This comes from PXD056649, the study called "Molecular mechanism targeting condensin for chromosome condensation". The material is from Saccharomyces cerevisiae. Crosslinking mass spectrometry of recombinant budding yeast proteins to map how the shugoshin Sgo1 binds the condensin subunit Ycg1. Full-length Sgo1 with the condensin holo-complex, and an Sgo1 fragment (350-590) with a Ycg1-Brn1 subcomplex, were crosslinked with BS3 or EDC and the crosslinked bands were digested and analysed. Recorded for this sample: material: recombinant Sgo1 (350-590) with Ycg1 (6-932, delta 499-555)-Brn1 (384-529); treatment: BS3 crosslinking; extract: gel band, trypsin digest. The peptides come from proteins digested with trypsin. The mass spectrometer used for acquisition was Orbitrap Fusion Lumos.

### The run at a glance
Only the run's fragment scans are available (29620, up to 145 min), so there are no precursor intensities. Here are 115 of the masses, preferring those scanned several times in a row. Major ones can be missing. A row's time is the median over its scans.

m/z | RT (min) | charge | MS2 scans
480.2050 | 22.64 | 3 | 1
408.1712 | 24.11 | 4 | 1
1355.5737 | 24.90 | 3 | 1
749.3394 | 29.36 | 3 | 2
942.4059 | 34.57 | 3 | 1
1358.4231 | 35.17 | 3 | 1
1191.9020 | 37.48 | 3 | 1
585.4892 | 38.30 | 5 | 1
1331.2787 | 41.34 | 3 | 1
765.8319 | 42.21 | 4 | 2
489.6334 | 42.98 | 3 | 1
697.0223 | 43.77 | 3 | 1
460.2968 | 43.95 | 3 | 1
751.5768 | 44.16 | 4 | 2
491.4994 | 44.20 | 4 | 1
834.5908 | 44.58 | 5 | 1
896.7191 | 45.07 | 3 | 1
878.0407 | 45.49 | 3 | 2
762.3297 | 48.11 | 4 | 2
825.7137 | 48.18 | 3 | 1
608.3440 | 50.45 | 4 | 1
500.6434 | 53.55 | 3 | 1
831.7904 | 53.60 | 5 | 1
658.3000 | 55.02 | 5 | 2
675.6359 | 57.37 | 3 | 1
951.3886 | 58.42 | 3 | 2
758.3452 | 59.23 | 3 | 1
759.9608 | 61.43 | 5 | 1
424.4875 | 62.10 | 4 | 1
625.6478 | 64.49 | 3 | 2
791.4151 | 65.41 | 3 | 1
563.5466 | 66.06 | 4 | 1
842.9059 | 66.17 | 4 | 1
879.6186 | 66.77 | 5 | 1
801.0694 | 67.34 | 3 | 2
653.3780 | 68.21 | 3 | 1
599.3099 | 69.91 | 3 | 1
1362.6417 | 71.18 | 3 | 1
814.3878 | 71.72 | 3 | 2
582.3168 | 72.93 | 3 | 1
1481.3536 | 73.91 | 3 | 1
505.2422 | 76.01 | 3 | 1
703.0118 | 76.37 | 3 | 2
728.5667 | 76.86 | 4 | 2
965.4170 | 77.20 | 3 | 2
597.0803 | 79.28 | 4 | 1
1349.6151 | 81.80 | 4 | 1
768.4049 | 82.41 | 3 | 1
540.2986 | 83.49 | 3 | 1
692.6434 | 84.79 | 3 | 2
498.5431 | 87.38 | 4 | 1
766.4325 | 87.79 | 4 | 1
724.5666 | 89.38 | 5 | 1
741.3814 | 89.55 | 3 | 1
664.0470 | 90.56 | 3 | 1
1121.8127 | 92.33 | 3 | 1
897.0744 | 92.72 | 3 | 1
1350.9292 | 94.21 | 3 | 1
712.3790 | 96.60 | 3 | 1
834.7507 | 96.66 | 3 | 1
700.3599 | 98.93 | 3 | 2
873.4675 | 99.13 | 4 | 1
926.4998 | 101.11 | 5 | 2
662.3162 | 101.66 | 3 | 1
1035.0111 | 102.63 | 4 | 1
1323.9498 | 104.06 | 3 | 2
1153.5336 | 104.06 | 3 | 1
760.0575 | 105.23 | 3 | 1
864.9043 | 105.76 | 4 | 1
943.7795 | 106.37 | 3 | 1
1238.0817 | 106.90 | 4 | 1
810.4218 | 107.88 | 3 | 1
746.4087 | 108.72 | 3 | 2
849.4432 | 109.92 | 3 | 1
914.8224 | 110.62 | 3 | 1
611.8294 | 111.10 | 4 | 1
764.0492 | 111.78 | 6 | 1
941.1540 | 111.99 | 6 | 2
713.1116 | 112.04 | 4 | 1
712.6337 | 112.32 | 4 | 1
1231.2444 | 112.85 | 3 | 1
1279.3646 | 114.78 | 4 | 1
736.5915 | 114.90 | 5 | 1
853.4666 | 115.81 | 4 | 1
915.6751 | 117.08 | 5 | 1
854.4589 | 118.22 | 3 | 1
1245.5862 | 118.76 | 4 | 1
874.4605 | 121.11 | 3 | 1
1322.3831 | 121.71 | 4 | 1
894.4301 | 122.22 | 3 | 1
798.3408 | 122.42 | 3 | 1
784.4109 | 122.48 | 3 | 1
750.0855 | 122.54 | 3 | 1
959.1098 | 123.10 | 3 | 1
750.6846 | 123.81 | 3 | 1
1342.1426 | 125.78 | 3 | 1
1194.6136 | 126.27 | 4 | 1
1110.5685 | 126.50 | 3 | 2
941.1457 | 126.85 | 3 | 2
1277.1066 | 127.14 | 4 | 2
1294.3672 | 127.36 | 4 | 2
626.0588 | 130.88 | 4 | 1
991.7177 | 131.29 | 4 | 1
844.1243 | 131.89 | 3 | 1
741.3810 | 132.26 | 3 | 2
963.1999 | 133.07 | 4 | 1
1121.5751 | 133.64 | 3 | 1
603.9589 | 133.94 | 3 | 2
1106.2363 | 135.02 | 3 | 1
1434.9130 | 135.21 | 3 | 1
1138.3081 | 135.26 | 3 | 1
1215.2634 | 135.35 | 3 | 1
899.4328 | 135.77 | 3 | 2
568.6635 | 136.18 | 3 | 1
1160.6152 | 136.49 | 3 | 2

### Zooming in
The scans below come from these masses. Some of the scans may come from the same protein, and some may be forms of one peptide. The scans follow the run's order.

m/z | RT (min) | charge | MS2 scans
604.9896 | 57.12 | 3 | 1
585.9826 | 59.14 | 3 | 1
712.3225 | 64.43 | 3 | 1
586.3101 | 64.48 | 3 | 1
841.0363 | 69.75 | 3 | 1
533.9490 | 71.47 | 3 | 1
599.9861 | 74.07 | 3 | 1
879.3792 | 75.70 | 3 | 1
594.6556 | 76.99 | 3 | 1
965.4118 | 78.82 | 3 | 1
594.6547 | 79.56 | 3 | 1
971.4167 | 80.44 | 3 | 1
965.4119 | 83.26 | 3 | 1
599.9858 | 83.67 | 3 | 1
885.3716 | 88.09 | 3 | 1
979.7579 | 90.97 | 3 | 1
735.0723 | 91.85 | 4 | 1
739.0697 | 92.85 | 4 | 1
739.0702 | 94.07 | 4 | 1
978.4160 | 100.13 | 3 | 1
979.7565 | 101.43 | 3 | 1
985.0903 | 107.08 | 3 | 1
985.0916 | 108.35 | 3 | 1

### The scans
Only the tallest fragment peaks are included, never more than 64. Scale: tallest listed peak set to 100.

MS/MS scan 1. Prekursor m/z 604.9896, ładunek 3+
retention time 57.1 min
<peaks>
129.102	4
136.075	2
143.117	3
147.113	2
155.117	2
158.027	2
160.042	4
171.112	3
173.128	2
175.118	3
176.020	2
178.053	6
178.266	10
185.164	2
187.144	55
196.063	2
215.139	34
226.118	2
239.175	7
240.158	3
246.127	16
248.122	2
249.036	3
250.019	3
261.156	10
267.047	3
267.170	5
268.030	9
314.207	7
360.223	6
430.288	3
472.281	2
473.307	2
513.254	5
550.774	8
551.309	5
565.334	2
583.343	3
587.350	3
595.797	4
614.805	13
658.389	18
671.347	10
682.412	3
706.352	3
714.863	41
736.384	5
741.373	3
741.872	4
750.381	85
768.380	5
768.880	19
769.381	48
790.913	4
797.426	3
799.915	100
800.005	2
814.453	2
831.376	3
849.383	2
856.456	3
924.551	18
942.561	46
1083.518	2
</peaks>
Top candidate: TLVASIQND(+57.02)PSAEVRR (moderate)
Peak assignments: 143.117 [internal VA-CO], 171.112 [internal VA], 175.118 [y1+], 187.144 [a2+], 215.139 [b2+], 314.207 [b3+], 430.288 [y3+], 472.281 [b5+], 550.774 [y9++], 614.805 [y10++], 671.347 [y11++], 706.352 [y12-NH3++], 714.863 [y12++], 741.373 [y13-H2O++], 741.872 [y13-NH3++], 750.381 [y13++], 790.913 [y14-H2O++], 797.426 [y7-NH3+], 799.915 [y14++], 814.453 [y7+], 856.456 [y15++], 1083.518 [y9-NH3+]

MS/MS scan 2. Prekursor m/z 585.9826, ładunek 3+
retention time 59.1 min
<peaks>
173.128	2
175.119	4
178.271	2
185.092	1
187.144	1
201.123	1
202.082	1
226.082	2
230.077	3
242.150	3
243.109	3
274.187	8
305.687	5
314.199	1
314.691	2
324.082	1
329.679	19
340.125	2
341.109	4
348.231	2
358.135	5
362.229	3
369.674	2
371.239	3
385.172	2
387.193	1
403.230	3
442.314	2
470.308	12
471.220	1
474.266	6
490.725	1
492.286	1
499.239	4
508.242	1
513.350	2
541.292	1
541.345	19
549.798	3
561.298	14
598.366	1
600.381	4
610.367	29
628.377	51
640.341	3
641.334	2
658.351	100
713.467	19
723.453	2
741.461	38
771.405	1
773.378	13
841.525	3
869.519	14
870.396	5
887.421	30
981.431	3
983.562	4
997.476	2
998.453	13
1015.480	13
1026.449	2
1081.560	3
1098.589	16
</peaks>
Top candidate: RTLVASIQNDPSAEVR (very high)
Peak assignments: 173.128 [internal SI-CO], 175.119 [y1+], 185.092 [internal PS], 201.123 [internal SI], 202.082 [internal ND-CO], 230.077 [internal ND], 242.150 [internal IQ], 243.109 [internal QN], 274.187 [y2+], 305.687 [b6-H2O++], 314.691 [b6++], 329.679 [y6++], 358.135 [internal QND], 362.229 [b7-H2O++], 371.239 [b3+], 385.172 [internal PSAE], 387.193 [y7++], 403.230 [y3+], 442.314 [a4+], 470.308 [b4+], 471.220 [internal IQND], 474.266 [y4+], 492.286 [b9++], 499.239 [y9-H2O++], 508.242 [y9++], 513.350 [a5+], 541.345 [b5+], 549.798 [b10++], 561.298 [y5+], 600.381 [a6+], 610.367 [b6-H2O+], 628.377 [b6+], 640.341 [y6-H2O+], 658.351 [y6+], 713.467 [a7+], 723.453 [b7-H2O+], 741.461 [b7+], 773.378 [y7+], 841.525 [a8+], 869.519 [b8+], 870.396 [y8-NH3+], 887.421 [y8+], 983.562 [b9+], 997.476 [y9-H2O+], 998.453 [y9-NH3+], 1015.480 [y9+], 1081.560 [b10-NH3+], 1098.589 [b10+]

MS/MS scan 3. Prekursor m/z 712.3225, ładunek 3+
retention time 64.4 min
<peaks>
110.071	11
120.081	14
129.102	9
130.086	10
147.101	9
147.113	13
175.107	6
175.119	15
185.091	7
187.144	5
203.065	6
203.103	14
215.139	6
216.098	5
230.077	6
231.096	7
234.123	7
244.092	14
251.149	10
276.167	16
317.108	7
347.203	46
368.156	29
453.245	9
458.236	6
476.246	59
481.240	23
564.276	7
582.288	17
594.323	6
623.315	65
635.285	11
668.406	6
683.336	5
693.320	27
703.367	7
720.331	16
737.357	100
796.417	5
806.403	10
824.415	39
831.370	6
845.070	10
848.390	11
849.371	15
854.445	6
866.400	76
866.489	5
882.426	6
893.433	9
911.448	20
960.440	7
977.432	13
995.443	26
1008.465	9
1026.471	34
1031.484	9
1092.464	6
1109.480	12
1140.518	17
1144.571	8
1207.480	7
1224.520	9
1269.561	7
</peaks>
Top candidate: TEHLTELSDNEENFEATR (very high)
Peak assignments: 110.071 [immonium H], 120.081 [immonium F], 175.119 [y1+], 187.144 [internal LT-CO], 203.065 [internal SD], 203.103 [a2+], 215.139 [internal LT], 216.098 [internal NE-CO], 230.077 [internal DN], 231.096 [b2+], 244.092 [internal NE], 251.149 [internal HL], 276.167 [y2+], 317.108 [internal SDN], 347.203 [y3+], 368.156 [b3+], 453.245 [a4+], 458.236 [y4-H2O+], 476.246 [y4+], 481.240 [b4+], 564.276 [b5-H2O+], 582.288 [b5+], 623.315 [y5+], 635.285 [b11++], 693.320 [b6-H2O+], 720.331 [y6-NH3+], 737.357 [y6+], 796.417 [a7+], 806.403 [b7-H2O+], 824.415 [b7+], 848.390 [y7-H2O+], 849.371 [y7-NH3+], 866.400 [y7+], 893.433 [b8-H2O+], 911.448 [b8+], 977.432 [y8-H2O+], 995.443 [y8+], 1008.465 [b9-H2O+], 1026.471 [b9+], 1092.464 [y9-NH3+], 1109.480 [y9+], 1140.518 [b10+], 1207.480 [y10-NH3+], 1224.520 [y10+], 1269.561 [b11+]

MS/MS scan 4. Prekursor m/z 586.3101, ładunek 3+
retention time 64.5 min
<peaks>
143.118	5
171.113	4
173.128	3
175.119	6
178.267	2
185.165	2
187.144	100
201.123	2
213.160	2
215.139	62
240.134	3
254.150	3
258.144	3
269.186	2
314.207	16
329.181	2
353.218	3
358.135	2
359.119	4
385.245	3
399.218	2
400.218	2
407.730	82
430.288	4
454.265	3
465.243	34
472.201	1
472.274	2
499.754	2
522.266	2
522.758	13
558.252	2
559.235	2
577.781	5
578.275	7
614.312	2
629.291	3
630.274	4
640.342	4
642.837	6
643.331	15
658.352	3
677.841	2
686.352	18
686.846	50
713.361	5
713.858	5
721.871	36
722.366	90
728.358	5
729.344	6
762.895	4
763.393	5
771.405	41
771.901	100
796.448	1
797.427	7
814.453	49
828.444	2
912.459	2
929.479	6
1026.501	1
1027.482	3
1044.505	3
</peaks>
Top candidate: TLVASIQN(+0.98)DPSAEVRR (very high)
Peak assignments: 143.118 [internal VA-CO], 171.113 [internal VA], 173.128 [internal SI-CO], 175.119 [y1+], 185.165 [internal LV-CO], 187.144 [a2+], 201.123 [internal SI], 213.160 [internal LV], 215.139 [b2+], 240.134 [internal VAS-H2O], 258.144 [internal VAS], 314.207 [b3+], 329.181 [internal SIQ], 359.119 [internal QN(+0.98)D], 385.245 [b4+], 399.218 [y7-NH3++], 400.218 [internal ASIQ], 407.730 [y7++], 430.288 [y3+], 454.265 [b5-H2O+], 465.243 [y8++], 472.201 [internal IQN(+0.98)D], 472.274 [b5+], 522.758 [y9++], 577.781 [y10-H2O++], 578.275 [y10-NH3++], 640.342 [internal PSAEVR], 643.331 [y11++], 677.841 [y12-H2O++], 686.846 [y12++], 713.361 [y13-H2O++], 713.858 [y13-H2O++ 13C], 722.366 [y13++], 762.895 [y14-H2O++], 763.393 [y14-H2O++ 13C], 771.901 [y14++], 796.448 [y7-H2O+], 797.427 [y7-NH3+], 814.453 [y7+], 828.444 [b8+], 912.459 [y8-NH3+], 929.479 [y8+], 1026.501 [y9-H2O+], 1027.482 [y9-NH3+], 1044.505 [y9+]

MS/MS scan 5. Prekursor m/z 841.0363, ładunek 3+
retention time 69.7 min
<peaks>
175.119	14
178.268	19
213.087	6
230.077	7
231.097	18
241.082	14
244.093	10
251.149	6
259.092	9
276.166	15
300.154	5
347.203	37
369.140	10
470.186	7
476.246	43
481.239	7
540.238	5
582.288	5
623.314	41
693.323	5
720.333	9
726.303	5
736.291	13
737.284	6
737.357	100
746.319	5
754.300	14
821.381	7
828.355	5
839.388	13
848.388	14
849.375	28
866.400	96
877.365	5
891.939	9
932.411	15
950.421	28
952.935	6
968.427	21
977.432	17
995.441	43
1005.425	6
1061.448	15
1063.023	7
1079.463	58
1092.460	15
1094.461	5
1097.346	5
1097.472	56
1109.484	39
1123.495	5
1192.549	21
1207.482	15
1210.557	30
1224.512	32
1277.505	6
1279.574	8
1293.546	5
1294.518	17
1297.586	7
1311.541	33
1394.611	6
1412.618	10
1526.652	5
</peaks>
Relative to scan 3, this peptide measures about 386.14 Da heavier. Recurring here: that scan's y3+, y4+, y5+, y6+, y7+, y8+, y9+ and y10+. Shifted by that mass: that scan's b3+ to 754.300 (b6+ here), b5+ to 968.427 (b8+ here), b7+ to 1210.557 (b10+ here), b8+ to 1297.586 (b11+ here), b9+ to 1412.618 (b12+ here).
Top candidate: EEQTEHLTELSDNEENFEATR (very high)
Peak assignments: 175.119 [y1+], 230.077 [internal DN], 231.097 [a2+], 241.082 [b2-H2O+], 244.093 [internal NE], 251.149 [internal HL], 259.092 [b2+], 276.166 [y2+], 347.203 [y3+], 369.140 [b3-H2O+], 470.186 [b4-H2O+], 476.246 [y4+], 481.239 [internal TEHL], 540.238 [b9-H2O++], 623.314 [y5+], 720.333 [y6-NH3+], 726.303 [a6+], 736.291 [b6-H2O+], 737.357 [y6+], 754.300 [b6+], 828.355 [b14++], 848.388 [y7-H2O+], 849.375 [b7-H2O+], 866.400 [y7+], 950.421 [b8-H2O+], 952.935 [y16++], 968.427 [b8+], 977.432 [y8-H2O+], 995.441 [y8+], 1079.463 [b9-H2O+], 1092.460 [y9-NH3+], 1097.472 [b9+], 1109.484 [y9+], 1123.495 [y19-NH3++], 1192.549 [b10-H2O+], 1207.482 [y10-NH3+], 1210.557 [b10+], 1224.512 [y10+], 1279.574 [b11-H2O+], 1294.518 [y11-NH3+], 1297.586 [b11+], 1311.541 [y11+], 1394.611 [b12-H2O+], 1412.618 [b12+], 1526.652 [b13+]

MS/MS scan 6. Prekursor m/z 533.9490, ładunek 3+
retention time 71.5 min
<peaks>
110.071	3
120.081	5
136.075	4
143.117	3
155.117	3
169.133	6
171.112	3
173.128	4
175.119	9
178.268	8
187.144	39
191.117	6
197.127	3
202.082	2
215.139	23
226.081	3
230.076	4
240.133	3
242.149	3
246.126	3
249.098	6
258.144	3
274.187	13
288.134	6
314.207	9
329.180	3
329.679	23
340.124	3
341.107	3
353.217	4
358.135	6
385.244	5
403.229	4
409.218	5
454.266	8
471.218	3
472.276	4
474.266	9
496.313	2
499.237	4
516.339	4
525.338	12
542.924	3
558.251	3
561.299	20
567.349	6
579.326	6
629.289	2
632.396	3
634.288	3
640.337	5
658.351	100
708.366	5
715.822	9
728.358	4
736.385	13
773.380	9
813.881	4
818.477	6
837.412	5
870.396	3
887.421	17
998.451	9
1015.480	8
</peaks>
Relative to scan 2, the neutral mass is about 156.10 Da lighter. Recurring here: that scan's y3+, y4+, y5+, y6+, y6++, y7+, y8+ and y9+. Shifted by that mass: that scan's b3+ to 215.139 (b2+ here), b4+ to 314.207 (b3+ here), b5+ to 385.244 (b4+ here), b6+ to 472.276 (b5+ here).
Top candidate: TLVASIQNDPSAEVR (very high)
Peak assignments: 143.117 [internal VA-CO], 171.112 [internal VA], 175.119 [y1+], 187.144 [a2+], 197.127 [b2-H2O+], 202.082 [internal ND-CO], 215.139 [b2+], 230.076 [internal ND], 240.133 [internal VAS-H2O], 242.149 [internal IQ], 258.144 [internal VAS], 274.187 [y2+], 314.207 [b3+], 329.180 [internal SIQ], 329.679 [y6++], 358.135 [internal QND], 385.244 [b4+], 403.229 [y3+], 454.266 [b5-H2O+], 471.218 [internal IQND], 472.276 [b5+], 474.266 [y4+], 499.237 [y9-H2O++], 561.299 [y5+], 567.349 [b6-H2O+], 640.337 [y6-H2O+], 658.351 [y6+], 773.380 [y7+], 870.396 [y8-NH3+], 887.421 [y8+], 998.451 [y9-NH3+], 1015.480 [y9+]

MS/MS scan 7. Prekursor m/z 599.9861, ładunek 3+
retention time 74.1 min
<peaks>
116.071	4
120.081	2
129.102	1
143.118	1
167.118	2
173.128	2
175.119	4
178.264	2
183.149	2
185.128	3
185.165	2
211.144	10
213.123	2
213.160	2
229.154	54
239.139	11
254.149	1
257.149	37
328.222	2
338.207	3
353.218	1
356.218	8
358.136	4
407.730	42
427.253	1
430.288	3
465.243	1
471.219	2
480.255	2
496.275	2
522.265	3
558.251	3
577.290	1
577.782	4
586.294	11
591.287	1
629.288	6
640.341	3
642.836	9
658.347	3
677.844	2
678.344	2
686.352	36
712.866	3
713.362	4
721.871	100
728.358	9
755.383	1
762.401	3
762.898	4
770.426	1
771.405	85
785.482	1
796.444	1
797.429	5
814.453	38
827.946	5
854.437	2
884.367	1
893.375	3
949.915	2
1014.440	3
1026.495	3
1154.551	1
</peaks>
Against scan 4, the neutral mass is about 41.03 Da heavier. Recurring here: that scan's y1+, y3+, y7+, y7++ and y8++.
Top candidate: (+42.01)-TLVASIQNDPSAEVRR (high)
Peak assignments: 116.071 [a1+], 175.119 [y1+], 185.165 [internal LV-CO], 213.160 [internal LV], 229.154 [a2+], 239.139 [b2-H2O+], 257.149 [b2+], 328.222 [a3+], 338.207 [b3-H2O+], 356.218 [b3+], 358.136 [internal QND], 407.730 [y7++], 427.253 [b4+], 430.288 [y3+], 465.243 [y8++], 471.219 [internal IQND], 496.275 [b5-H2O+], 522.265 [y9++], 577.290 [y10-H2O++], 577.782 [y10-NH3++], 586.294 [y10++], 640.341 [internal PSAEVR], 642.836 [y11++], 677.844 [y12-NH3++], 678.344 [y12-NH3++ 13C], 686.352 [y12++], 712.866 [y13-H2O++], 713.362 [y13-NH3++], 721.871 [y13++], 762.401 [y14-H2O++], 762.898 [y14-NH3++], 771.405 [y14++], 796.444 [y7-H2O+], 797.429 [y7-NH3+], 814.453 [y7+], 827.946 [y15++], 1026.495 [y9-NH3+], 1154.551 [y10-NH3+]

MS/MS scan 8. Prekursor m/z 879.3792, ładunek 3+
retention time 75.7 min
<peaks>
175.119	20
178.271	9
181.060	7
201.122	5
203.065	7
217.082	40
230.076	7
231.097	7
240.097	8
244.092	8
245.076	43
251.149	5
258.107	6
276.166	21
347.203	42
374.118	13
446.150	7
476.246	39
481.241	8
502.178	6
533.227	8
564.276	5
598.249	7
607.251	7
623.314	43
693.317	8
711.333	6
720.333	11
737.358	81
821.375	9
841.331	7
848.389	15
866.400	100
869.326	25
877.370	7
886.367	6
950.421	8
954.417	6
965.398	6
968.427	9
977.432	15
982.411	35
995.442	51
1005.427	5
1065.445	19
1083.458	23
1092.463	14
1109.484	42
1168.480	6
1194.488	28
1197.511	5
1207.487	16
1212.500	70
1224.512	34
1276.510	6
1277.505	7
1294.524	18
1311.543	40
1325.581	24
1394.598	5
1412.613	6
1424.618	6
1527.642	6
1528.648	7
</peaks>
Compared with scan 5, this peptide measures about 115.03 Da heavier. The peaks in common include scan 5's y4+, y5+, y6+, y7+, y8+, y9+, y10+ and y11+. Shifted by that mass: that scan's b2+ to 374.118 (b3+ here), b6+ to 869.326 (b7+ here), b8+ to 1083.458 (b9+ here), b9+ to 1212.500 (b10+ here), b10+ to 1325.581 (b11+ here).
Top candidate: DEEQTEHLTELSDNEENFEATR (very high)
Peak assignments: 175.119 [y1+], 201.122 [internal LS], 203.065 [internal SD], 217.082 [a2+], 230.076 [internal DN], 231.097 [internal TE], 240.097 [internal EQ-H2O], 244.092 [internal NE], 245.076 [b2+], 251.149 [internal HL], 258.107 [internal EQ], 276.166 [y2+], 347.203 [y3+], 374.118 [b3+], 446.150 [internal SDNE], 476.246 [y4+], 481.241 [internal TEHL], 502.178 [b4+], 533.227 [b9-H2O++], 623.314 [y5+], 720.333 [y6-NH3+], 737.358 [y6+], 841.331 [a7+], 848.389 [y7-H2O+], 866.400 [y7+], 869.326 [b7+], 954.417 [a8+], 977.432 [y8-H2O+], 982.411 [b8+], 995.442 [y8+], 1065.445 [b9-H2O+], 1083.458 [b9+], 1092.463 [y9-NH3+], 1109.484 [y9+], 1194.488 [b10-H2O+], 1207.487 [y10-NH3+], 1212.500 [b10+], 1224.512 [y10+], 1294.524 [y11-NH3+], 1311.543 [y11+], 1325.581 [b11+], 1394.598 [b12-H2O+], 1412.613 [b12+], 1424.618 [y12+], 1527.642 [b13+], 1528.648 [b13+ 13C]

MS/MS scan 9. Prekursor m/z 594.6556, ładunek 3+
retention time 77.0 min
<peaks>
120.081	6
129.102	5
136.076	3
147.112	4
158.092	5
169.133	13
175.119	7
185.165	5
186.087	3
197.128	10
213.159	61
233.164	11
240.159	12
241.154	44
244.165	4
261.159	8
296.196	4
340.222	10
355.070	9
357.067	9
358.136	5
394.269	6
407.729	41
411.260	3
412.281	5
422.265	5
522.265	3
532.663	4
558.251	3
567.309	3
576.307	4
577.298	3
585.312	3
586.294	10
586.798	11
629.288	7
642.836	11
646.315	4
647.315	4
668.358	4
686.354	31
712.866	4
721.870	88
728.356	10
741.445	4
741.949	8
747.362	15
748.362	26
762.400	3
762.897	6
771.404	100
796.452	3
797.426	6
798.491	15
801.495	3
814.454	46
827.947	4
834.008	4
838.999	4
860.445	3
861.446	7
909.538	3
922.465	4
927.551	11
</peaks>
Compared with scan 7, this peptide measures about 15.99 Da lighter. Shared peaks include that scan's y7++, y9++, y10++, y11++, y12++, y13++, y14++ and y15++. Shifted by that mass: scan 7's b2+ to 241.154, b3+ to 340.222, b4+ to 411.260.
Top candidate: (+26.02)-TLVASIQNDPSAEVRR (moderate)
Peak assignments: 158.092 [y1-NH3+], 175.119 [y1+], 213.159 [a2+], 241.154 [b2+], 340.222 [b3+], 358.136 [internal QND], 407.729 [y7++], 411.260 [b4+], 522.265 [y9++], 586.294 [y10++], 586.798 [y10++ 13C], 642.836 [y11++], 686.354 [y12++], 712.866 [y13-H2O++], 721.870 [y13++], 762.400 [y14-H2O++], 762.897 [y14-NH3++], 771.404 [y14++], 797.426 [y7-NH3+], 814.454 [y7+], 827.947 [y15++]

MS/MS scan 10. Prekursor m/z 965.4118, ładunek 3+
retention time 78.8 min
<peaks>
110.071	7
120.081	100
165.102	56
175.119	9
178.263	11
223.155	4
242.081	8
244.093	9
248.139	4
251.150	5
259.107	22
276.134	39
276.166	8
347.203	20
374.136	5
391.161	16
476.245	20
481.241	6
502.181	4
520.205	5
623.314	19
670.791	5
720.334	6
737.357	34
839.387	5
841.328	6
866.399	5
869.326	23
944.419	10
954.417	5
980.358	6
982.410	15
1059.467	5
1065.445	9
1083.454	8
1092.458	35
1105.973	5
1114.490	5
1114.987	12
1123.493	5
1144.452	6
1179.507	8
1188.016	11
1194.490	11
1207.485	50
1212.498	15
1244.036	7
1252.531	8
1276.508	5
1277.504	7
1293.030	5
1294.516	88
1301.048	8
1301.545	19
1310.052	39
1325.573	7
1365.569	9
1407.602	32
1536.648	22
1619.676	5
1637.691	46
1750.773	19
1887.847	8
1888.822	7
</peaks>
Relative to scan 8, the neutral mass is about 258.10 Da heavier. The peaks in common include that scan's y1+, y2+, y3+, y4+, y5+, y6+ and y7+.
Top candidate: FQDEEQTEHLTELSDN(-17.03)EENFEATR (moderate)
Peak assignments: 110.071 [immonium H], 120.081 [immonium F], 165.102 [y3-H2O++], 175.119 [y1+], 223.155 [internal HL-CO], 244.093 [internal QD], 248.139 [a2+], 251.150 [internal HL], 259.107 [b2-NH3+], 276.134 [b2+], 276.166 [y2+], 347.203 [y3+], 374.136 [b3-NH3+], 391.161 [b3+], 476.245 [y4+], 481.241 [internal TEHL], 502.181 [internal QDEE], 520.205 [b4+], 623.314 [y5+], 670.791 [b11-H2O++], 720.334 [y6-NH3+], 737.357 [y6+], 866.399 [y7+], 944.419 [y16++], 1059.467 [y18++], 1092.458 [y9+], 1114.490 [y19-H2O++], 1114.987 [y19-NH3++], 1123.493 [y19++], 1144.452 [b9+], 1179.507 [y20-NH3++], 1188.016 [y20++], 1207.485 [y10+], 1252.531 [y21++], 1276.508 [y11-H2O+], 1277.504 [y11-H2O+ 13C], 1294.516 [y11+], 1365.569 [y23-NH3++], 1407.602 [y12+], 1536.648 [y13+], 1619.676 [y14-H2O+], 1637.691 [y14+], 1750.773 [y15+], 1887.847 [y16+]

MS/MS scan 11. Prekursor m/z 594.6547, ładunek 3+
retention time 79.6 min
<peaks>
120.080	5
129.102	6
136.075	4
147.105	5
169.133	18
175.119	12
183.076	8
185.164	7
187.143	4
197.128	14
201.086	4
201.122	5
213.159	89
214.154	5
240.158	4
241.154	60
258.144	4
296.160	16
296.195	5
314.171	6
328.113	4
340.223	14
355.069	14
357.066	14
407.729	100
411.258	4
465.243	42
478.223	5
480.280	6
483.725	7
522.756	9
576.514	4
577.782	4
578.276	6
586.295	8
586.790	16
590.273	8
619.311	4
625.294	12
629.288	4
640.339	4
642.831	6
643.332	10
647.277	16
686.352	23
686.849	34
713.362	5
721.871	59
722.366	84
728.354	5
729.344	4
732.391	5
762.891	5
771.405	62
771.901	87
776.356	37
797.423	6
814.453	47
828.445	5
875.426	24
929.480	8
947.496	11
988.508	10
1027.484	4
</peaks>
Against scan 7, this peptide measures about 15.99 Da lighter. Shared peaks include that scan's y7+, y7++, y8++, y10++, y11++, y12++, y13++ and y14++. Moved by the same mass: that scan's b2+ to 241.154, b3+ to 340.223, b4+ to 411.258.
Top candidate: (+26.02)-TLVASIQNDPSAEVRR (moderate)
Peak assignments: 175.119 [y1+], 183.076 [internal AE-H2O], 201.086 [internal AE], 201.122 [internal SI], 213.159 [a2+], 241.154 [b2+], 258.144 [internal VAS], 340.223 [b3+], 407.729 [y7++], 411.258 [b4+], 465.243 [y8++], 480.280 [b5-H2O+], 577.782 [y10-NH3++], 586.295 [y10++], 640.339 [internal PSAEVR], 642.831 [y11++], 643.332 [y11++ 13C], 686.352 [y12++], 686.849 [y12++ 13C], 713.362 [y13-NH3++], 721.871 [y13++], 722.366 [y13++ 13C], 762.891 [y14-NH3++], 771.405 [y14++], 771.901 [y14++ 13C], 797.423 [y7-NH3+], 814.453 [y7+], 929.480 [y8+]

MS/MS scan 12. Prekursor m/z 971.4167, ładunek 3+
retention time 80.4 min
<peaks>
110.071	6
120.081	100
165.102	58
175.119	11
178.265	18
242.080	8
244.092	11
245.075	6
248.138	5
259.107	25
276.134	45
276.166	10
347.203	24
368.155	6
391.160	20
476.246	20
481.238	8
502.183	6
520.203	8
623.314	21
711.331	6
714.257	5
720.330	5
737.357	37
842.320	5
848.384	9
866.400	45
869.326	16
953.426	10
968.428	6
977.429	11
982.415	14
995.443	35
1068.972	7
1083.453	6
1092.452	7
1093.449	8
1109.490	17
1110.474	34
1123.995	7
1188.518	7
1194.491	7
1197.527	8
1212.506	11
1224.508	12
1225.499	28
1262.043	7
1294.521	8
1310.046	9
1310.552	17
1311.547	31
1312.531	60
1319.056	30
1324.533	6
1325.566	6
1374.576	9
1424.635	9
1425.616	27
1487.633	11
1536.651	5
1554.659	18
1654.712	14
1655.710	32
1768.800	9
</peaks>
Against scan 8, this peptide measures about 276.11 Da heavier. Shared peaks include scan 8's y1+, y2+, y3+, y4+, y5+, y6+, y7+ and y8+.
Top candidate: FQDEEQTEHLTELSDN(+0.98)EENFEATR (high)
Peak assignments: 110.071 [immonium H], 120.081 [immonium F], 165.102 [y3-H2O++], 175.119 [y1+], 244.092 [internal QD], 245.075 [internal DE], 248.138 [a2+], 259.107 [b2-NH3+], 276.134 [b2+], 276.166 [y2+], 347.203 [y3+], 368.155 [internal TEH], 391.160 [b3+], 476.246 [y4+], 481.238 [internal TEHL], 520.203 [b4+], 623.314 [y5+], 720.330 [y6-NH3+], 737.357 [y6+], 848.384 [y7-H2O+], 866.400 [y7+], 953.426 [y16++], 977.429 [y8-H2O+], 995.443 [y8+], 1092.452 [y9-H2O+], 1093.449 [y9-NH3+], 1110.474 [y9+], 1123.995 [y19-NH3++], 1188.518 [y20-NH3++], 1225.499 [y10+], 1294.521 [y11-H2O+], 1310.046 [b22-H2O++], 1310.552 [b22-H2O++ 13C], 1312.531 [y11+], 1319.056 [b22++], 1374.576 [y23-NH3++], 1425.616 [y12+], 1487.633 [b12+], 1536.651 [y13-H2O+], 1554.659 [y13+], 1655.710 [y14+], 1768.800 [y15+]

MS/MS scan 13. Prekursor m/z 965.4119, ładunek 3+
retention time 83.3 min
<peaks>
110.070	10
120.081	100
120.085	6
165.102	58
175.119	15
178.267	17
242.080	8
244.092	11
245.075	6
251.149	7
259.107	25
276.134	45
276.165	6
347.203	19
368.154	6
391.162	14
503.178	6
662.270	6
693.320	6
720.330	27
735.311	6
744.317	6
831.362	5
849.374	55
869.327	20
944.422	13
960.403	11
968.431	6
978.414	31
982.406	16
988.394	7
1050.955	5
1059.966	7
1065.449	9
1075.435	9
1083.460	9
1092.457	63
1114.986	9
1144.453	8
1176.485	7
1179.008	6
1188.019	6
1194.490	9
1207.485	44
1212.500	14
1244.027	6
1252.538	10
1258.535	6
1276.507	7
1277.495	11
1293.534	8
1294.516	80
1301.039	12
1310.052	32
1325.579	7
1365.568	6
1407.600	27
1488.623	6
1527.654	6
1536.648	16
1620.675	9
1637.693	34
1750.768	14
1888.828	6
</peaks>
Relative to scan 12, this peptide measures about 18.01 Da lighter. The peaks in common include scan 12's b2+, b3+, y1+, y2+ and y3+. Moved by the same mass: that scan's y9+ to 1092.457, y10+ to 1207.485, y11+ to 1294.516, y12+ to 1407.600, y13+ to 1536.648.
Top candidate: FQDEEQTEHLTELSDNEEN(-17.03)FEATR (moderate)
Peak assignments: 110.070 [immonium H], 120.081 [immonium F], 165.102 [y3-H2O++], 175.119 [y1+], 244.092 [internal QD], 245.075 [internal DE], 251.149 [internal HL], 259.107 [b2-NH3+], 276.134 [b2+], 276.165 [y2+], 347.203 [y3+], 368.154 [internal TEH], 391.162 [b3+], 503.178 [b4-NH3+], 720.330 [y6+], 735.311 [b12-H2O++], 744.317 [b12++], 831.362 [y7-H2O+], 849.374 [y7+], 944.422 [y16++], 960.403 [y8-H2O+], 978.414 [y8+], 1050.955 [y18-NH3++], 1075.435 [y9-NH3+], 1092.457 [y9+], 1114.986 [y19-NH3++], 1144.453 [b9+], 1179.008 [y20-H2O++], 1188.019 [y20++], 1207.485 [y10+], 1244.027 [y21-NH3++], 1252.538 [y21++], 1276.507 [y11-H2O+], 1277.495 [y11-NH3+], 1294.516 [y11+], 1301.039 [b22-H2O++], 1365.568 [y23-NH3++], 1407.600 [y12+], 1536.648 [y13+], 1620.675 [y14-NH3+], 1637.693 [y14+], 1750.768 [y15+]

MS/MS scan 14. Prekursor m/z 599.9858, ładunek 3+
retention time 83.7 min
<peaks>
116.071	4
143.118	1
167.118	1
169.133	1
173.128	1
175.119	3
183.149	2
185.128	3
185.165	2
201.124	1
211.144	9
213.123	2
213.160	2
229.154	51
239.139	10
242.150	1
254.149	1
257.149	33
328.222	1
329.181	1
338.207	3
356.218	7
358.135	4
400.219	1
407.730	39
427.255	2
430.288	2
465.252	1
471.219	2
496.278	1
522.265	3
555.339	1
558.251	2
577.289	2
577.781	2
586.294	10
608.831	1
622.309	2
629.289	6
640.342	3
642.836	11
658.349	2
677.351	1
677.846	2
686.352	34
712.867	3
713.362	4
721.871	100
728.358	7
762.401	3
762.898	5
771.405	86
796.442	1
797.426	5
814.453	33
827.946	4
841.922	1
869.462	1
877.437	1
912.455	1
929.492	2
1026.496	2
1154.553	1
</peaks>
Same precursor as scan 7, but 10 min later. Recurring here: scan 7's y7++, y9++, y10++, y11++, y12++, y13++, y14++ and y15++.
Top candidate: (+42.01)-TLVASIQNDPSAEVRR (high)
Peak assignments: 116.071 [a1+], 173.128 [internal SI-CO], 175.119 [y1+], 185.165 [internal LV-CO], 201.124 [internal SI], 213.160 [internal LV], 229.154 [a2+], 239.139 [b2-H2O+], 242.150 [internal IQ], 257.149 [b2+], 328.222 [a3+], 329.181 [internal SIQ], 338.207 [b3-H2O+], 356.218 [b3+], 358.135 [internal QND], 400.219 [internal ASIQ], 407.730 [y7++], 427.255 [b4+], 430.288 [y3+], 471.219 [internal IQND], 496.278 [b5-H2O+], 522.265 [y9++], 577.289 [y10-H2O++], 577.781 [y10-NH3++], 586.294 [y10++], 640.342 [internal PSAEVR], 642.836 [y11++], 677.351 [y12-H2O++], 677.846 [y12-H2O++ 13C], 686.352 [y12++], 712.867 [y13-H2O++], 713.362 [y13-NH3++], 721.871 [y13++], 762.401 [y14-H2O++], 762.898 [y14-NH3++], 771.405 [y14++], 796.442 [y7-H2O+], 797.426 [y7-NH3+], 814.453 [y7+], 827.946 [y15++], 912.455 [y8-NH3+], 1026.496 [y9-NH3+], 1154.553 [y10-NH3+]

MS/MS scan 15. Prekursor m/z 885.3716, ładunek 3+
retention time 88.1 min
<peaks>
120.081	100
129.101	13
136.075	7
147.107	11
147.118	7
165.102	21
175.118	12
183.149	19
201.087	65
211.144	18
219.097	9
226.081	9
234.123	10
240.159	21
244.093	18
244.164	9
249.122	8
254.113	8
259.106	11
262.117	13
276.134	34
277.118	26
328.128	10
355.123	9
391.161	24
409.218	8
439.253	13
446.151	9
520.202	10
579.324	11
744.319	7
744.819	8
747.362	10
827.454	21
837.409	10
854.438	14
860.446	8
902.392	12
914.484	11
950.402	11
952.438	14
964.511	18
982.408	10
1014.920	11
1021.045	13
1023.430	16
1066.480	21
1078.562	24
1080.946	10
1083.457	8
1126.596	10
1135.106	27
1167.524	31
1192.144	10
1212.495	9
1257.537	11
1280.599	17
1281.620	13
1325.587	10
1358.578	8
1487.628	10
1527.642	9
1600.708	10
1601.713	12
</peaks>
Against scan 12, the neutral mass is about 258.14 Da lighter. Shared peaks include that scan's b2+, b3+, b4+ and b12+.
Top candidate: FQDEEQTEHLTELSDNEENFEA (high)
Peak assignments: 120.081 [immonium F], 201.087 [y2-H2O+], 219.097 [y2+], 259.106 [b2-NH3+], 276.134 [b2+], 391.161 [b3+], 446.151 [internal SDNE], 520.202 [b4+], 744.319 [b12++], 744.819 [b12++ 13C], 950.402 [b16-NH3++], 1014.920 [b17-NH3++], 1023.430 [b17++], 1257.537 [b10+], 1358.578 [b11+], 1487.628 [b12+], 1600.708 [b13+], 1601.713 [b13+ 13C]

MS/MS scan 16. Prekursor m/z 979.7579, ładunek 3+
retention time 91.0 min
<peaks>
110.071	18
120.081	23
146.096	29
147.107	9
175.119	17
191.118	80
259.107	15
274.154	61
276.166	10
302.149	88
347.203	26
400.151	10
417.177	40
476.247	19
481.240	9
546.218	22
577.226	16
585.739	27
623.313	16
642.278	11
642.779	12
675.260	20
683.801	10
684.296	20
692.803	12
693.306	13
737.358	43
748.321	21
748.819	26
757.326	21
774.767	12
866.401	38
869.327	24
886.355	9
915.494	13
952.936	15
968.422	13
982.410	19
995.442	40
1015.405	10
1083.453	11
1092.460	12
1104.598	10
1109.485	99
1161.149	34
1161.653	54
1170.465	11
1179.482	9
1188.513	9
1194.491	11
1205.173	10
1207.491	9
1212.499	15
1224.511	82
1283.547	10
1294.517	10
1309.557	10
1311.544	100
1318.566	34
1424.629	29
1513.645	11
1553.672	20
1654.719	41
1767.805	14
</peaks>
Compared with scan 12, this peptide measures about 25.02 Da heavier. Recurring here: that scan's y1+, y2+, y3+, y4+, y5+, y6+, y7+ and y8+.
Top candidate: (+26.02)-FQDEEQTEHLTELSDNEENFEATR (moderate)
Peak assignments: 110.071 [immonium H], 120.081 [immonium F], 146.096 [a1+], 175.119 [y1+], 274.154 [a2+], 276.166 [y2+], 302.149 [b2+], 347.203 [y3+], 400.151 [b3-NH3+], 417.177 [b3+], 476.247 [y4+], 481.240 [internal TEHL], 546.218 [b4+], 577.226 [b9-NH3++], 585.739 [b9++], 623.313 [y5+], 642.278 [b10++], 642.779 [b10++ 13C], 675.260 [b5+], 683.801 [b11-H2O++], 684.296 [b11-NH3++], 692.803 [b11++], 693.306 [b11++ 13C], 737.358 [y6+], 748.321 [b12-H2O++], 748.819 [b12-NH3++], 757.326 [b12++], 866.401 [y7+], 886.355 [b7-H2O+], 952.936 [y16++], 995.442 [y8+], 1015.405 [b8-H2O+], 1092.460 [y9-NH3+], 1109.485 [y9+], 1170.465 [b9+], 1207.491 [y10-NH3+], 1224.511 [y10+], 1283.547 [b10+], 1294.517 [y11-NH3+], 1309.557 [y22-H2O++], 1311.544 [y11+], 1318.566 [y22++], 1424.629 [y12+], 1513.645 [b12+], 1553.672 [y13+], 1654.719 [y14+], 1767.805 [y15+]

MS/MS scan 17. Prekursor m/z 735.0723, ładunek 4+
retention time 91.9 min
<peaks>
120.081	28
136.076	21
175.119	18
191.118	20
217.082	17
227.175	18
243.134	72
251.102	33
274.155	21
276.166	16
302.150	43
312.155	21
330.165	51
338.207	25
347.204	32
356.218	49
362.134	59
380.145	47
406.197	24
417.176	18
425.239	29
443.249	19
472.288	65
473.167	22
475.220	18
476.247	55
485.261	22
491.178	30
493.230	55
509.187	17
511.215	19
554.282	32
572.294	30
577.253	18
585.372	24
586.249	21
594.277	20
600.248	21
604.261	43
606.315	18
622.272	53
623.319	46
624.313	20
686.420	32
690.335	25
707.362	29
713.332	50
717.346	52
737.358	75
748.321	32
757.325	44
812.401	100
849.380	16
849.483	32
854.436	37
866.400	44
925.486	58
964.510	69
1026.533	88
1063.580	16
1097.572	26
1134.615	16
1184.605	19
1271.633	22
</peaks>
Top candidate: (+26.02)-FQDEEQTEHLTELSDNEENFEATR (very low)
Peak assignments: 120.081 [immonium F], 175.119 [y1+], 274.155 [a2+], 276.166 [y2+], 302.150 [b2+], 312.155 [internal ELS-H2O], 330.165 [internal ELS], 347.204 [y3+], 417.176 [b3+], 476.247 [y4+], 623.319 [y5+], 737.358 [y6+], 748.321 [b12-H2O++], 757.325 [b12++], 849.380 [y7-NH3+], 866.400 [y7+]

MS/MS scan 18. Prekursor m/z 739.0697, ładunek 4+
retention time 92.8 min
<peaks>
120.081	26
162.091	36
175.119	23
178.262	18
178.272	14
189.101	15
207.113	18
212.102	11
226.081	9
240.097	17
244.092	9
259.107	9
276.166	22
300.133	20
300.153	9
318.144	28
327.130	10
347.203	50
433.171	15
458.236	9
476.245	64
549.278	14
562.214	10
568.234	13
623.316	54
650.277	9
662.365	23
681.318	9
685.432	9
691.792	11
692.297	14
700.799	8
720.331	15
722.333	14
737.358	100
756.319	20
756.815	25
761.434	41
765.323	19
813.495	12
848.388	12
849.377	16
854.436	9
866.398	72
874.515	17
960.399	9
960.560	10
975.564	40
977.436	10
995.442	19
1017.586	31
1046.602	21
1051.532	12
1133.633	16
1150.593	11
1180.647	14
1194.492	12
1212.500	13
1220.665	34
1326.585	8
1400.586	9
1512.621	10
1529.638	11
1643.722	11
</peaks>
Compared with scan 12, the neutral mass is about 41.02 Da heavier. Shared peaks include that scan's y1+, y2+, y3+, y4+, y5+, y6+, y7+ and y8+.
Top candidate: (+42.01)-FQDEEQTEHLTELSDNEENFEATR (high)
Peak assignments: 120.081 [immonium F], 162.091 [a1+], 175.119 [y1+], 244.092 [internal QD], 276.166 [y2+], 300.133 [b2-H2O+], 318.144 [b2+], 347.203 [y3+], 433.171 [b3+], 458.236 [y4-H2O+], 476.245 [y4+], 562.214 [b4+], 623.316 [y5+], 650.277 [b10++], 691.792 [b11-H2O++], 692.297 [b11-H2O++ 13C], 700.799 [b11++], 720.331 [y6-NH3+], 737.358 [y6+], 756.319 [b12-H2O++], 756.815 [b12-NH3++], 765.323 [b12++], 848.388 [y7-H2O+], 849.377 [y7-NH3+], 866.398 [y7+], 977.436 [y8-H2O+], 995.442 [y8+], 1400.586 [b11+], 1512.621 [b12-NH3+], 1529.638 [b12+]

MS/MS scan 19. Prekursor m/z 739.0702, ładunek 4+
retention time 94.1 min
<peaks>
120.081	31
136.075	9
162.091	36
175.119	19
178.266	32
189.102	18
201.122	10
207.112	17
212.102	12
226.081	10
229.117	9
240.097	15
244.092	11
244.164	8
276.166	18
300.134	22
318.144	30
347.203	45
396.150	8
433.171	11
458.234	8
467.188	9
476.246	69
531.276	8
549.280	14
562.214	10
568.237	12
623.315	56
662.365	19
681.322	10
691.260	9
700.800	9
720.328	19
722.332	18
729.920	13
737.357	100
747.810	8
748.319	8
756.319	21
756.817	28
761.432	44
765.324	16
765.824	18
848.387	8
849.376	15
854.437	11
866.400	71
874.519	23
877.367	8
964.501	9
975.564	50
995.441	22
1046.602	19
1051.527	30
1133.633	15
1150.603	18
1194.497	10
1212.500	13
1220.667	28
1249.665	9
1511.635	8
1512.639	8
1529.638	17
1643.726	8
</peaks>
Same precursor as scan 18. Recurring here: scan 18's y1+, y2+, y3+, y4+, y5+, y6+, y7+ and y8+.
Top candidate: (+42.01)-FQDEEQTEHLTELSDNEENFEATR (high)
Peak assignments: 120.081 [immonium F], 162.091 [a1+], 175.119 [y1+], 201.122 [internal LS], 244.092 [internal QD], 276.166 [y2+], 300.134 [b2-H2O+], 318.144 [b2+], 347.203 [y3+], 433.171 [b3+], 458.234 [y4-H2O+], 476.246 [y4+], 562.214 [b4+], 623.315 [y5+], 691.260 [b5+], 700.800 [b11++], 720.328 [y6-NH3+], 737.357 [y6+], 756.319 [b12-H2O++], 756.817 [b12-H2O++ 13C], 765.324 [b12++], 765.824 [b12++ 13C], 848.387 [y7-H2O+], 849.376 [y7-NH3+], 866.400 [y7+], 995.441 [y8+], 1511.635 [b12-H2O+], 1512.639 [b12-H2O+ 13C], 1529.638 [b12+]

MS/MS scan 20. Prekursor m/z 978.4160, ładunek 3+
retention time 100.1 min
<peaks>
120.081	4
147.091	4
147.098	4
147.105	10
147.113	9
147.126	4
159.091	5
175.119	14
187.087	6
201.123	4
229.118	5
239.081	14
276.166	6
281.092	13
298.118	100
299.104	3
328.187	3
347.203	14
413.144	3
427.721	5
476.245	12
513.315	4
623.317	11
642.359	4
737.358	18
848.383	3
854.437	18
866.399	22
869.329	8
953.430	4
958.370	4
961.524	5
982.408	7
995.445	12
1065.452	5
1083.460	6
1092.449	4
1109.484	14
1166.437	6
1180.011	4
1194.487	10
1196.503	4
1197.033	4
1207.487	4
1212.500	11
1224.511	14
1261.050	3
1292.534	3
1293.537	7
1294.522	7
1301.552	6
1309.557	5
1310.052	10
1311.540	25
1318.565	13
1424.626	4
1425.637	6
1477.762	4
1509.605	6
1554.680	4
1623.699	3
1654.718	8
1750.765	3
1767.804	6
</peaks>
Top candidate: no reliable match

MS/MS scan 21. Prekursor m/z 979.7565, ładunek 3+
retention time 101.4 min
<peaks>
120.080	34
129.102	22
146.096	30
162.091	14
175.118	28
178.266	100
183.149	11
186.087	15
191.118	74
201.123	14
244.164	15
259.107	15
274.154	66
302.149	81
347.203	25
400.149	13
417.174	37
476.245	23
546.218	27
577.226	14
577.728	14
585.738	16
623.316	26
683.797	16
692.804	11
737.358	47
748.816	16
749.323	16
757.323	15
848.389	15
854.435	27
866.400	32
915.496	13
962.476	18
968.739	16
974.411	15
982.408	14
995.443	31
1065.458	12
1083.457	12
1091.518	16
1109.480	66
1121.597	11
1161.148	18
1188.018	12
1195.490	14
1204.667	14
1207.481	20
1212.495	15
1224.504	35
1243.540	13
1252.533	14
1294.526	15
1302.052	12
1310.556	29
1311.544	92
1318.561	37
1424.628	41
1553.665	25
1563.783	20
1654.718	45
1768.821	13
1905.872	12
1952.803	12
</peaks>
Compared with scan 18, this peptide measures about 16.00 Da lighter. The peaks in common include that scan's y1+, y3+, y4+, y5+, y6+, y7+ and y8+. Moved by the same mass, divided by the ion's charge: scan 18's b2+ to 302.149, b3+ to 417.174, b4+ to 546.218, b11++ to 692.804, b12++ to 757.323.
Top candidate: (+26.02)-FQDEEQTEHLTELSDNEENFEATR (moderate)
Peak assignments: 120.080 [immonium F], 146.096 [a1+], 175.118 [y1+], 201.123 [internal LS], 274.154 [a2+], 302.149 [b2+], 347.203 [y3+], 400.149 [b3-NH3+], 417.174 [b3+], 476.245 [y4+], 546.218 [b4+], 577.226 [b9-NH3++], 577.728 [b9-NH3++ 13C], 585.738 [b9++], 623.316 [y5+], 683.797 [b11-H2O++], 692.804 [b11++], 737.358 [y6+], 748.816 [b12-NH3++], 749.323 [b12-NH3++ 13C], 757.323 [b12++], 848.389 [y7-H2O+], 866.400 [y7+], 995.443 [y8+], 1109.480 [y9+], 1188.018 [y20-NH3++], 1207.481 [y10-NH3+], 1224.504 [y10+], 1252.533 [y21-NH3++], 1294.526 [y11-NH3+], 1311.544 [y11+], 1318.561 [y22++], 1424.628 [y12+], 1553.665 [y13+], 1654.718 [y14+]

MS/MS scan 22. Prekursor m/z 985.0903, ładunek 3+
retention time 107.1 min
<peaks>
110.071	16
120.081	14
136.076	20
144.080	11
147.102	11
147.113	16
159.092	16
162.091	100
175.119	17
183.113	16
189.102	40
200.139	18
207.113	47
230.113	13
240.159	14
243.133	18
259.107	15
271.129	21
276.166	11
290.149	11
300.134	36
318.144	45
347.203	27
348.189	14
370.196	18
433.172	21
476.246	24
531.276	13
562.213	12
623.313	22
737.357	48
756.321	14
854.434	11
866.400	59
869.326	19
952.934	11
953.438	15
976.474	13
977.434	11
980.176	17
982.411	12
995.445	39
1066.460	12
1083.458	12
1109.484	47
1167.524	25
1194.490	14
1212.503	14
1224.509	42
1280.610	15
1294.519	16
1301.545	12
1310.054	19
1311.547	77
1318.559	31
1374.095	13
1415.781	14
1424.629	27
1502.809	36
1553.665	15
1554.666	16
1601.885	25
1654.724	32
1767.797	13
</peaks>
The same neutral mass as scan 18, at another charge, but 14 min later. Shared peaks include scan 18's y1+, y2+, y3+, y4+, y5+, y6+, y7+ and y8+.
Top candidate: (+42.01)-FQDEEQTEHLTELSDNEENFEATR (high)
Peak assignments: 110.071 [immonium H], 120.081 [immonium F], 162.091 [a1+], 175.119 [y1+], 230.113 [y4-NH3++], 243.133 [internal EL], 276.166 [y2+], 290.149 [a2+], 300.134 [b2-H2O+], 318.144 [b2+], 347.203 [y3+], 433.172 [b3+], 476.246 [y4+], 562.213 [b4+], 623.313 [y5+], 737.357 [y6+], 756.321 [b12-H2O++], 866.400 [y7+], 952.934 [y16++], 953.438 [y16++ 13C], 977.434 [y8-H2O+], 995.445 [y8+], 1109.484 [y9+], 1224.509 [y10+], 1294.519 [y11-NH3+], 1310.054 [y22-NH3++], 1311.547 [y11+], 1318.559 [y22++], 1424.629 [y12+], 1553.665 [y13+], 1554.666 [y13+ 13C], 1654.724 [y14+], 1767.797 [y15+]

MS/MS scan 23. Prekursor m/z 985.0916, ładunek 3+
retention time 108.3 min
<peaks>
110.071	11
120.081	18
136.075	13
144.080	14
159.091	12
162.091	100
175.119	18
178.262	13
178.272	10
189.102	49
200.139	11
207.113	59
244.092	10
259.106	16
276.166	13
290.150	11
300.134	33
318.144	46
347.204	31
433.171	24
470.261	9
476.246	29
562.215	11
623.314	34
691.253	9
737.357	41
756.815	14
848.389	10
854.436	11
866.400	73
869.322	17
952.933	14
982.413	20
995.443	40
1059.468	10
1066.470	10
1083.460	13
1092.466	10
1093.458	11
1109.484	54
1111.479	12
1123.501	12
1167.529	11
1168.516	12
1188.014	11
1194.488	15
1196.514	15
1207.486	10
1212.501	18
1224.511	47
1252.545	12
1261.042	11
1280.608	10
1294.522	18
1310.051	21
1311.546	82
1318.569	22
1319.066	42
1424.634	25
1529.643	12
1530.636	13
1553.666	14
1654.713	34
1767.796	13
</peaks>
The same neutral mass as scan 19, at another charge, but 14 min later. Recurring here: that scan's y1+, y2+, y3+, y4+, y5+, y6+, y7+ and y8+.
Top candidate: (+42.01)-FQDEEQTEHLTELSDNEENFEATR (moderate)
Peak assignments: 110.071 [immonium H], 120.081 [immonium F], 162.091 [a1+], 175.119 [y1+], 244.092 [internal QD], 276.166 [y2+], 290.150 [a2+], 300.134 [b2-H2O+], 318.144 [b2+], 347.204 [y3+], 433.171 [b3+], 476.246 [y4+], 562.215 [b4+], 623.314 [y5+], 691.253 [b5+], 737.357 [y6+], 756.815 [b12-NH3++], 848.389 [y7-H2O+], 866.400 [y7+], 952.933 [y16++], 995.443 [y8+], 1059.468 [y18-NH3++], 1092.466 [y9-NH3+], 1109.484 [y9+], 1123.501 [y19-NH3++], 1188.014 [y20-NH3++], 1207.486 [y10-NH3+], 1224.511 [y10+], 1252.545 [y21-NH3++], 1261.042 [y21++], 1294.522 [y11-NH3+], 1310.051 [y22-NH3++], 1311.546 [y11+], 1318.569 [y22++], 1319.066 [y22++ 13C], 1424.634 [y12+], 1529.643 [b12+], 1530.636 [b12+ 13C], 1553.666 [y13+], 1654.713 [y14+], 1767.796 [y15+]

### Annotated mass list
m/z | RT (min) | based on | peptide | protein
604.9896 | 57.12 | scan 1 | TLVASIQND(+57.02)PSAEVRR (uncertain) | YCG1, if the peptide is right
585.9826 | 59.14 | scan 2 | RTLVASIQNDPSAEVR | YCG1
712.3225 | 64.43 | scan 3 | TEHLTELSDNEENFEATR | YCG1
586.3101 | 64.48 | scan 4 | TLVASIQN(+0.98)DPSAEVRR | YCG1
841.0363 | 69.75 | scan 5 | EEQTEHLTELSDNEENFEATR | YCG1
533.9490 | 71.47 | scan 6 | TLVASIQNDPSAEVR | YCG1
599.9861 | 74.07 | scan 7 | (+42.01)-TLVASIQNDPSAEVRR | YCG1
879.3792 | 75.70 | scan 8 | DEEQTEHLTELSDNEENFEATR | YCG1
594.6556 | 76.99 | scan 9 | (+26.02)-TLVASIQNDPSAEVRR (uncertain) | YCG1, if the peptide is right
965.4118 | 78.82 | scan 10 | FQDEEQTEHLTELSDN(-17.03)EENFEATR (uncertain) | YCG1, if the peptide is right
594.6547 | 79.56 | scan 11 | (+26.02)-TLVASIQNDPSAEVRR (uncertain) | YCG1, if the peptide is right
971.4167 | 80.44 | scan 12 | FQDEEQTEHLTELSDN(+0.98)EENFEATR | YCG1
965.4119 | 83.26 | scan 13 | FQDEEQTEHLTELSDNEEN(-17.03)FEATR (uncertain) | YCG1, if the peptide is right
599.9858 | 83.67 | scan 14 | (+42.01)-TLVASIQNDPSAEVRR | YCG1
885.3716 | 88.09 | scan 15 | FQDEEQTEHLTELSDNEENFEA | YCG1
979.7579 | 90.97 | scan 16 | (+26.02)-FQDEEQTEHLTELSDNEENFEATR (uncertain) | YCG1, if the peptide is right
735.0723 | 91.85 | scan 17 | (+26.02)-FQDEEQTEHLTELSDNEENFEATR (only a guess) | YCG1, if the peptide is right
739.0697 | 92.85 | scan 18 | (+42.01)-FQDEEQTEHLTELSDNEENFEATR | YCG1
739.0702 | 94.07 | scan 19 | (+42.01)-FQDEEQTEHLTELSDNEENFEATR | YCG1
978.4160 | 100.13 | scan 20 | no label | -
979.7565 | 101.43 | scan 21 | (+26.02)-FQDEEQTEHLTELSDNEENFEATR (uncertain) | YCG1, if the peptide is right
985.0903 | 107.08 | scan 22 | (+42.01)-FQDEEQTEHLTELSDNEENFEATR | YCG1
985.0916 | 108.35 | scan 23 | (+42.01)-FQDEEQTEHLTELSDNEENFEATR (uncertain) | YCG1, if the peptide is right

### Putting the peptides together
- Scans 2, 3, 4, 5, 6, 7, 8, 12, 14, 15, 18, 19 and 22: 8 peptides of Condensin complex subunit 3 (YCG1, Q06680). These scans cover residues 185-224 of its 1035 residues. Scans 1, 9, 10, 11, 13, 16, 17, 21 and 23 may belong here too.